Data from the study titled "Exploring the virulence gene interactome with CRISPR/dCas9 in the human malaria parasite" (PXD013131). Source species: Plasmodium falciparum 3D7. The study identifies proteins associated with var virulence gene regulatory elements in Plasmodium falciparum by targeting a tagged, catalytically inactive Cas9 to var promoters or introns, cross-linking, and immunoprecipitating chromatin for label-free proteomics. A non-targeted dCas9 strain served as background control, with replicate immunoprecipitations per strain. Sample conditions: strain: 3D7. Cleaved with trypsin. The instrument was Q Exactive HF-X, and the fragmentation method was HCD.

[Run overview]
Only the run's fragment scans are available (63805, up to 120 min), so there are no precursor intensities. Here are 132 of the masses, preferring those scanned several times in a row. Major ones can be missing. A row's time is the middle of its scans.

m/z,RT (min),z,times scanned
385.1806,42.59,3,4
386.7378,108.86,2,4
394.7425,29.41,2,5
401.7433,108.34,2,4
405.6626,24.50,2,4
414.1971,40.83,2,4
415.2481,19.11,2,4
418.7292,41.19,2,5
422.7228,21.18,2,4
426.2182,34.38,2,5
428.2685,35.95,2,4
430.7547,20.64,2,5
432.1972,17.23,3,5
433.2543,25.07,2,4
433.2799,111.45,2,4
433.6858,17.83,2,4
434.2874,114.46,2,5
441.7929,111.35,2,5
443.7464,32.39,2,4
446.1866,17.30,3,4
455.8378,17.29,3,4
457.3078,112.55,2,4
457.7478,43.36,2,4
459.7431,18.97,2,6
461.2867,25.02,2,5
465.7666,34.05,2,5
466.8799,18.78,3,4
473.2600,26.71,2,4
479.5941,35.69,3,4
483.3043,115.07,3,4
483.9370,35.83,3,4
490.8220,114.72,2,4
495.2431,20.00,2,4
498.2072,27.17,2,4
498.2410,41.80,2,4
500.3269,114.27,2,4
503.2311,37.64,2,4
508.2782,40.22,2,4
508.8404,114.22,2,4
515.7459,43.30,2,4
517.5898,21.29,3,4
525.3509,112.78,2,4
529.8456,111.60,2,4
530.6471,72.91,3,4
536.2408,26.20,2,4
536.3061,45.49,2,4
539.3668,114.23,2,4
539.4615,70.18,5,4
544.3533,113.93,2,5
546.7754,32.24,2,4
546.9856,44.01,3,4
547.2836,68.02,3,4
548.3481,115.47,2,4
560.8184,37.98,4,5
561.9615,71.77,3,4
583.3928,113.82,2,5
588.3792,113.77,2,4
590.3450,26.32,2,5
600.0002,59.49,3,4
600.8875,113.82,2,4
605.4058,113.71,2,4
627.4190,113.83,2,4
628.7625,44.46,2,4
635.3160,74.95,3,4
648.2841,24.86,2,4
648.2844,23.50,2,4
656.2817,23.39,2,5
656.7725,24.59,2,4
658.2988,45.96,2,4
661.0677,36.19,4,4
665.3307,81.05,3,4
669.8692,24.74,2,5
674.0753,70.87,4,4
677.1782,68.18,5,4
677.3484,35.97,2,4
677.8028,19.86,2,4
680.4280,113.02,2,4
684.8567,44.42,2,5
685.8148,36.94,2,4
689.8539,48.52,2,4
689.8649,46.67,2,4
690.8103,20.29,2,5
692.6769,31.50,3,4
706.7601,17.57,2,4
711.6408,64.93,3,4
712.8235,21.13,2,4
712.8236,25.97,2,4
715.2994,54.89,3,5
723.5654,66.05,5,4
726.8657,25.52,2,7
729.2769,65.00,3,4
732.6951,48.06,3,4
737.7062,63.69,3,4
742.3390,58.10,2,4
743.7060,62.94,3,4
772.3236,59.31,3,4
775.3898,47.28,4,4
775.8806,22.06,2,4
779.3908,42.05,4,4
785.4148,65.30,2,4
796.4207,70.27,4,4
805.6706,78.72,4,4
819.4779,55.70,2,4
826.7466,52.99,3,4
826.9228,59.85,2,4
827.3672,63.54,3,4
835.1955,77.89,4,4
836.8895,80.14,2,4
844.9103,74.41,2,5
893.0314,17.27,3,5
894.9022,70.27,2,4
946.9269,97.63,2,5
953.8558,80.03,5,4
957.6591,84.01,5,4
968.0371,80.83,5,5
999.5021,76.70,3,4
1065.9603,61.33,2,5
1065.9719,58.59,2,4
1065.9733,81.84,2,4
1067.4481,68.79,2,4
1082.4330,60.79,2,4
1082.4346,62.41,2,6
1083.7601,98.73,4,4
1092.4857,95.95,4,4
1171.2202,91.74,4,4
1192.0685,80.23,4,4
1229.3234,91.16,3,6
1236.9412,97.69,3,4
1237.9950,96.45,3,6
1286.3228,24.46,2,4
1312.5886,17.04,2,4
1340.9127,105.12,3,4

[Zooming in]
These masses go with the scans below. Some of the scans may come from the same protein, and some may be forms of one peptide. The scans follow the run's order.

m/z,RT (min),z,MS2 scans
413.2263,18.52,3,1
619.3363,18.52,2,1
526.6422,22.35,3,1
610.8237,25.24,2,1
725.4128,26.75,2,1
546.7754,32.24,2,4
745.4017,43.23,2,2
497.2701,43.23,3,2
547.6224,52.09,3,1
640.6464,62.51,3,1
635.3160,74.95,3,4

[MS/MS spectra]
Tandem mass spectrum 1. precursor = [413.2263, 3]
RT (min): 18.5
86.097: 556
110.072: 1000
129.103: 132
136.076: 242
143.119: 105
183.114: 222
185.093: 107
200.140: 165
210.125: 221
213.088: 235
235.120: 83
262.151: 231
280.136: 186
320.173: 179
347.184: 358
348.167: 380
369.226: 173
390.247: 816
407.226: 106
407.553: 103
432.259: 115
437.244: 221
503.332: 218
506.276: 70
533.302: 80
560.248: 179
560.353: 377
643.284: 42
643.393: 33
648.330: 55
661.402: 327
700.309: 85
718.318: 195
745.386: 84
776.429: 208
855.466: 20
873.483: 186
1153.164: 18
Match: QVHPDTGISRK
Match probability: 99%
Assignments:
* 86.097 = L/I immonium
* 110.072 = H immonium
* 129.103 = y1-H2O
* 185.093 = int. PD-CO
* 200.140 = a2
* 210.125 = b2-H2O
* 213.088 = int. PD
* 235.120 = int. HP
* 280.136 = b5-H2O++
* 347.184 = b3-H2O
* 348.167 = b3-NH3
* 390.247 = y3
* 407.226 = prec-H2O+++
* 407.553 = prec-NH3+++
* 437.244 = y8++
* 503.332 = y4
* 560.248 = b5-NH3
* 560.353 = y5
* 643.393 = y6-H2O
* 661.402 = y6
* 718.318 = b7-NH3
* 776.429 = y7
* 855.466 = y8-H2O
* 873.483 = y8

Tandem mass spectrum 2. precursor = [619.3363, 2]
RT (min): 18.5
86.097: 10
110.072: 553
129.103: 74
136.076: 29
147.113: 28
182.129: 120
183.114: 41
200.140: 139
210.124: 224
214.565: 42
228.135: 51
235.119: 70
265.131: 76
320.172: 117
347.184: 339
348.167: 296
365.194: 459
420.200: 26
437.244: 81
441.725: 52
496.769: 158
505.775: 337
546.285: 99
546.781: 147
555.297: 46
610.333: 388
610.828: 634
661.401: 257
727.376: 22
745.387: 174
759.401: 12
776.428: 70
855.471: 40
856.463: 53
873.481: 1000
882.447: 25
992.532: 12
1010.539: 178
The same neutral mass as scan 1, at another charge and at about the same time. Recurring here: scan 1's y6, y7, y8 and y8++.
Match: QVHPDTGISRK
Match probability: 99%
Assignments:
* 86.097 = L/I immonium
* 110.072 = H immonium
* 129.103 = y1-H2O
* 147.113 = y1
* 200.140 = a2
* 210.124 = b2-H2O
* 228.135 = b2
* 235.119 = int. HP
* 347.184 = b3-H2O
* 348.167 = b3-NH3
* 365.194 = b3
* 437.244 = y8++
* 496.769 = y9-H2O++
* 505.775 = y9++
* 546.285 = b10++
* 610.333 = prec-H2O++
* 610.828 = prec-NH3++
* 661.401 = y6
* 759.401 = y7-NH3
* 776.428 = y7
* 855.471 = y8-H2O
* 856.463 = y8-NH3
* 873.481 = y8
* 992.532 = y9-H2O
* 1010.539 = y9

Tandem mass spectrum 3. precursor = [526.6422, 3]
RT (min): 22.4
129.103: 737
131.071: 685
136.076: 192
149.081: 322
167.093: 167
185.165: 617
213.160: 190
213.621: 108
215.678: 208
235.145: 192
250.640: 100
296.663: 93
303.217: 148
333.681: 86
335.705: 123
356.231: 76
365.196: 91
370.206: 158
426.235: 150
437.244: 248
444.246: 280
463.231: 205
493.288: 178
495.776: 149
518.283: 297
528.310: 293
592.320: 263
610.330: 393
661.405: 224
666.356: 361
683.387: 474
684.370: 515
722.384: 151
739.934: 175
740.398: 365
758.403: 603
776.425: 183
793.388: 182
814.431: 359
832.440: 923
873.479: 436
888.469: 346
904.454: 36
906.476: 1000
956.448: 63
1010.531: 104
Relative to scan 2, this peptide measures about 340.25 Da heavier. Shared peaks include that scan's y6, y7, y8, y8++ and y9.
Match: VLKQVHPDTGISRK
Match probability: 99%
Assignments:
* 129.103 = y1-H2O
* 185.165 = a2
* 213.160 = b2
* 303.217 = y2
* 356.231 = int. KQV
* 365.196 = int. QVH
* 437.244 = y8++
* 493.288 = int. KQVH
* 610.330 = y11-H2O++
* 661.405 = y6
* 683.387 = y12++
* 739.934 = y13++
* 758.403 = y7-H2O
* 776.425 = y7
* 873.479 = y8
* 1010.531 = y9

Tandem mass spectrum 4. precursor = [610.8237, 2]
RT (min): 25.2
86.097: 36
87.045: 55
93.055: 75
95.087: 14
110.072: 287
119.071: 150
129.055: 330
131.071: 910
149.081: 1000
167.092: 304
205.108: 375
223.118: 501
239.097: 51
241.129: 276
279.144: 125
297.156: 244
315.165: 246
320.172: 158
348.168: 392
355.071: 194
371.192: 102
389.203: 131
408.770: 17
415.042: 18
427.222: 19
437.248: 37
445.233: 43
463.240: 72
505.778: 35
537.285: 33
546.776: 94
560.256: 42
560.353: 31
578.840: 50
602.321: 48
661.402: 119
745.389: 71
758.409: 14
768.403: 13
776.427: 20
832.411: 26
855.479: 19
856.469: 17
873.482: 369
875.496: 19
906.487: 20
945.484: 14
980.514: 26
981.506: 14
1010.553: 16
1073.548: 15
Against scan 1, the neutral mass is about 17.02 Da lighter. Recurring here: scan 1's y5, y6, y7, y8 and y8++.
Match: [-17.0265]-QVHPDTGISRK
Match probability: 99%
Assignments:
* 86.097 = L/I immonium
* 110.072 = H immonium
* 320.172 = a3
* 348.168 = b3
* 437.248 = y8++
* 505.778 = y9++
* 560.256 = b5
* 560.353 = y5
* 661.402 = y6
* 758.409 = y7-H2O
* 776.427 = y7
* 855.479 = y8-H2O
* 873.482 = y8
* 1010.553 = y9

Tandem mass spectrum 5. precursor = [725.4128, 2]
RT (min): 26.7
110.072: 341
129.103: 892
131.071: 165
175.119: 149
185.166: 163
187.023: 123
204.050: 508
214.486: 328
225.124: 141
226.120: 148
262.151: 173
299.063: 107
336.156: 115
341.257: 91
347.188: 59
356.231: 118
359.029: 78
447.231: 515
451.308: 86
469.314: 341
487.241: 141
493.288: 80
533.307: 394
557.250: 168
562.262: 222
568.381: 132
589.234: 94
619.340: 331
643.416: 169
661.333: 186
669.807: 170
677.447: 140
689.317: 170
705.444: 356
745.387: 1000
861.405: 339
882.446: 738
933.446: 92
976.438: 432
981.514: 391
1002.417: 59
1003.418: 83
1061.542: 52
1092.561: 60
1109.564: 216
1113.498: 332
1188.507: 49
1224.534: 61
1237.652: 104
Compared with scan 3, this peptide measures about 128.09 Da lighter. Moved by the same mass, divided by the ion's charge: scan 3's y2 to 175.119 (y1 here), y6 to 533.307 (y5 here), y8 to 745.387 (y7 here), y9 to 882.446 (y8 here), y12++ to 619.340 (y11++ here).
Match: VLKQVHPDTGISR
Match probability: 99%
Assignments:
* 110.072 = H immonium
* 175.119 = y1
* 185.166 = a2
* 262.151 = y2
* 341.257 = b3
* 356.231 = int. KQV
* 451.308 = b4-H2O
* 469.314 = b4
* 493.288 = int. KQVH
* 533.307 = y5
* 568.381 = b5
* 619.340 = y11++
* 677.447 = a6
* 705.444 = b6
* 745.387 = y7
* 882.446 = y8
* 981.514 = y9
* 1109.564 = y10

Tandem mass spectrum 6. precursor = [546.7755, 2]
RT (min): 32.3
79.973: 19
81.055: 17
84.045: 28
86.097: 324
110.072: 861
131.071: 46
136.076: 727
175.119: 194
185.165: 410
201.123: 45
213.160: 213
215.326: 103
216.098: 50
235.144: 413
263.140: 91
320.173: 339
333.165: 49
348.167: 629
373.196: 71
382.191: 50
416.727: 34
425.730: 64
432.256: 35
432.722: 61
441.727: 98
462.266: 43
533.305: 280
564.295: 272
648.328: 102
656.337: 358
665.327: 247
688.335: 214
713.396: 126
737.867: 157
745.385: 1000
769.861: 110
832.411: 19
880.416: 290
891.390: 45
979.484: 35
Compared with scan 4, this peptide measures about 128.10 Da lighter. Shared peaks include scan 4's b3. Moved by the same mass, divided by the ion's charge: that scan's y5 to 432.256 (y4 here), y6 to 533.305 (y5 here), y7 to 648.328 (y6 here), y8 to 745.385 (y7 here), y8++ to 373.196 (y7++ here).
Match: [-17.0265]-QVHPDTGISR
Match probability: 99%
Assignments:
* 84.045 = a1
* 86.097 = L/I immonium
* 110.072 = H immonium
* 175.119 = y1
* 201.123 = int. IS
* 320.173 = a3
* 348.167 = b3
* 373.196 = y7++
* 432.256 = y4
* 432.722 = y8-H2O++
* 441.727 = y8++
* 533.305 = y5
* 648.328 = y6
* 745.385 = y7

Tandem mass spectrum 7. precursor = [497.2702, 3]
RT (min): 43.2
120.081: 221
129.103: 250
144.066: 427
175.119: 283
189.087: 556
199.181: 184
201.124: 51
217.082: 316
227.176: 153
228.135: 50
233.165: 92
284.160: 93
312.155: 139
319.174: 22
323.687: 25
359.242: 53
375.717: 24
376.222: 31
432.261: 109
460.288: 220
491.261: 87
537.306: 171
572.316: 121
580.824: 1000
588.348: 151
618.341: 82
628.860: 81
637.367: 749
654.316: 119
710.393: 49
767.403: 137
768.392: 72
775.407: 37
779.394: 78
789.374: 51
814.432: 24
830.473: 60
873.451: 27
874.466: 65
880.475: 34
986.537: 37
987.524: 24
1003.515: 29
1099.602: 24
Match: DTLSSREIQTAIR
Match probability: 99%
Assignments:
* 175.119 = y1
* 189.087 = a2
* 201.124 = int. LS
* 217.082 = b2
* 312.155 = b3-H2O
* 359.242 = y3
* 460.288 = y4
* 537.306 = y9++
* 572.316 = y10-NH3++
* 580.824 = y10++
* 588.348 = y5
* 637.367 = y11++
* 789.374 = b7
* 830.473 = y7

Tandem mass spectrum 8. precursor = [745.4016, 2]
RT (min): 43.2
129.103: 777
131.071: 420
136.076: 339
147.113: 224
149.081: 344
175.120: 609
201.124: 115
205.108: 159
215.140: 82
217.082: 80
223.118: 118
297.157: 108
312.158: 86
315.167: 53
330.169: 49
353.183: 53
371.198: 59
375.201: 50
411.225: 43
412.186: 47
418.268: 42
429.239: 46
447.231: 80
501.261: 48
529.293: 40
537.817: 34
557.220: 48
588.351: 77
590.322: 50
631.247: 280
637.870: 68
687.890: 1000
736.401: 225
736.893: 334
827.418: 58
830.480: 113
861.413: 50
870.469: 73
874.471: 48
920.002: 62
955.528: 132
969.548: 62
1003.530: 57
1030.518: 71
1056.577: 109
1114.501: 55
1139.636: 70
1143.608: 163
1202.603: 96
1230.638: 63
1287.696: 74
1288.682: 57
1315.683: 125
The same neutral mass as scan 7, in a different charge state and at about the same time. Shared peaks include scan 7's b2, y1, y5 and y7.
Match: DTLSSREIQTAIR
Match probability: 99%
Assignments:
* 175.120 = y1
* 201.124 = int. LS
* 215.140 = int. TL
* 217.082 = b2
* 312.158 = b3-H2O
* 330.169 = b3
* 588.351 = y5
* 687.890 = y12++
* 736.401 = prec-H2O++
* 736.893 = prec-NH3++
* 830.480 = y7
* 969.548 = y8-NH3
* 1030.518 = b9
* 1056.577 = y9-NH3
* 1143.608 = y10-NH3
* 1202.603 = b11
* 1287.696 = a12
* 1315.683 = b12

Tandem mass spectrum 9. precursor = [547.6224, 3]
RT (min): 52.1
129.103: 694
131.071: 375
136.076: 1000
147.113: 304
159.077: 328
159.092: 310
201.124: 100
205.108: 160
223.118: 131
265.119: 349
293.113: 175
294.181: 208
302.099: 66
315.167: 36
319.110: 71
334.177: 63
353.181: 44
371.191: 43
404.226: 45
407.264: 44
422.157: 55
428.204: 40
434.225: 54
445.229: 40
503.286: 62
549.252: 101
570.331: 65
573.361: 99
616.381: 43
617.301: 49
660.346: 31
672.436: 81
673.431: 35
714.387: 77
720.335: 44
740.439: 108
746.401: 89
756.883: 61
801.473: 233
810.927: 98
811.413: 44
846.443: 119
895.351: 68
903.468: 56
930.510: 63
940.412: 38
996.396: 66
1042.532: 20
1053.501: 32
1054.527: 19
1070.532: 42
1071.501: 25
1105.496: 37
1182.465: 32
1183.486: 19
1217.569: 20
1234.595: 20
Match: KSRYDSYGLYIFK at M+1
Match probability: 90%
Assignments:
* 129.103 = y1-H2O
* 136.076 = Y immonium
* 147.113 = y1
* 294.181 = y2
* 334.177 = int. YGL
* 407.264 = y3
* 570.331 = y4
* 617.301 = b10++
* 720.335 = b6-NH3
* 740.439 = y6
* 940.412 = b8-NH3
* 1042.532 = a9
* 1053.501 = b9-NH3
* 1070.532 = b9

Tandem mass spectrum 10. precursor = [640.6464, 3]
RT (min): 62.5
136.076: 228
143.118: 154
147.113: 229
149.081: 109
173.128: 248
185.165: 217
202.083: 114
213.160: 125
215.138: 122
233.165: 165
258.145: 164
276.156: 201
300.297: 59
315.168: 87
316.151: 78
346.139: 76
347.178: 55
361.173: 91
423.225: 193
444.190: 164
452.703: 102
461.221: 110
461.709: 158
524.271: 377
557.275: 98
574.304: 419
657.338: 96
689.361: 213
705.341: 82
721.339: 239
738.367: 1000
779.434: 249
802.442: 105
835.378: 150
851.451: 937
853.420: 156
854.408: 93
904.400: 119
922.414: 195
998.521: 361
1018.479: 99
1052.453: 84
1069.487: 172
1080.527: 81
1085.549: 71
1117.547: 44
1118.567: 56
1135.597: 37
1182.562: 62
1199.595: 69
Match: KSMNIM[+15.9949]NSFLVDTFEK
Match probability: 99%
Assignments:
* 147.113 = y1
* 185.165 = int. LV-CO
* 202.083 = int. NS
* 213.160 = int. LV
* 258.145 = y2-H2O
* 276.156 = y2
* 316.151 = int. VDT
* 347.178 = b3
* 361.173 = b6++
* 423.225 = y3
* 444.190 = b4-NH3
* 452.703 = b8-H2O++
* 461.221 = b4
* 461.709 = b8++
* 524.271 = y4
* 557.275 = b5-NH3
* 574.304 = b5
* 657.338 = b6-CH4SO
* 721.339 = b6
* 738.367 = y6
* 835.378 = b7
* 851.451 = y7
* 904.400 = b8-H2O
* 922.414 = b8
* 998.521 = y8
* 1052.453 = b9-NH3
* 1069.487 = b9
* 1085.549 = y9
* 1118.567 = b10-CH4SO
* 1182.562 = b10
* 1199.595 = y10

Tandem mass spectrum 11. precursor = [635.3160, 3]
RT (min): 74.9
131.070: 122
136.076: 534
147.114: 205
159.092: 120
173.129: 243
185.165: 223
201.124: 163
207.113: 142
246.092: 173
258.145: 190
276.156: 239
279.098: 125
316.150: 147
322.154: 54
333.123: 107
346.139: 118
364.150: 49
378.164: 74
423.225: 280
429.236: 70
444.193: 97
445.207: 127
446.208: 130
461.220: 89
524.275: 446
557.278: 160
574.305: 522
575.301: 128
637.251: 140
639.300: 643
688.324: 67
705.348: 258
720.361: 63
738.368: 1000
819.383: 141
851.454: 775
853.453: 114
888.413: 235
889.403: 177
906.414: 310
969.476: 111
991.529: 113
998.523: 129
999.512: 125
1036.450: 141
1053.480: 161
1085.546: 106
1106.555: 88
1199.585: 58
Relative to scan 10, the neutral mass is about 15.99 Da lighter. Recurring here: that scan's y2, y3, y4, y6, y7, y8, y9 and y10. Moved by the same mass: scan 10's b6 to 705.348, b7 to 819.383, b8 to 906.414, b9 to 1053.480.
Match: KSMNIMNSFLVDTFEK
Match probability: 99%
Assignments:
* 147.114 = y1
* 246.092 = int. MN
* 258.145 = y2-H2O
* 276.156 = y2
* 316.150 = int. VDT
* 333.123 = int. SMN
* 346.139 = int. DTF-H2O
* 364.150 = int. DTF
* 378.164 = int. TFE
* 423.225 = y3
* 429.236 = int. LVDT
* 444.193 = b4-NH3
* 445.207 = b8-NH3++
* 446.208 = int. SMNI
* 461.220 = b4
* 524.275 = y4
* 557.278 = b5-NH3
* 574.305 = b5
* 639.300 = y5
* 688.324 = b6-NH3
* 705.348 = b6
* 720.361 = y6-H2O
* 738.368 = y6
* 819.383 = b7
* 851.454 = y7
* 888.413 = y15++
* 889.403 = b8-NH3
* 906.414 = b8
* 998.523 = y8
* 1036.450 = b9-NH3
* 1053.480 = b9
* 1085.546 = y9
* 1199.585 = y10

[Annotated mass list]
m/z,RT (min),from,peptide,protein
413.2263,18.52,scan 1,QVHPDTGISRK,Histone H2B (Q8IIV1)
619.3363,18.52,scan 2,QVHPDTGISRK,Histone H2B (Q8IIV1)
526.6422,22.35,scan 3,VLKQVHPDTGISRK,Histone H2B (Q8IIV1)
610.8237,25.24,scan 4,[-17.0265]-QVHPDTGISRK,Histone H2B (Q8IIV1)
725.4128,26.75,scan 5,VLKQVHPDTGISR,Histone H2B (Q8IIV1)
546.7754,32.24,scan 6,[-17.0265]-QVHPDTGISR,Histone H2B (Q8IIV1)
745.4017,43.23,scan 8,DTLSSREIQTAIR,Histone H2B (Q8IIV1)
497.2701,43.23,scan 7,DTLSSREIQTAIR,Histone H2B (Q8IIV1)
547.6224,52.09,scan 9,KSRYDSYGLYIFK at M+1,Histone H2B (Q8IIV1)
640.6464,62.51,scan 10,KSMNIM[+15.9949]NSFLVDTFEK,Histone H2B (Q8IIV1)
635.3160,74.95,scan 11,KSMNIMNSFLVDTFEK,Histone H2B (Q8IIV1)

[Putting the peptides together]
- Scans 1, 2, 3, 4, 5, 6, 7, 8, 9, 10 and 11: 7 peptides of Histone H2B (PF3D7_1105100, Q8IIV1). These scans cover residues 24-65 and 80-92 of its 117 residues.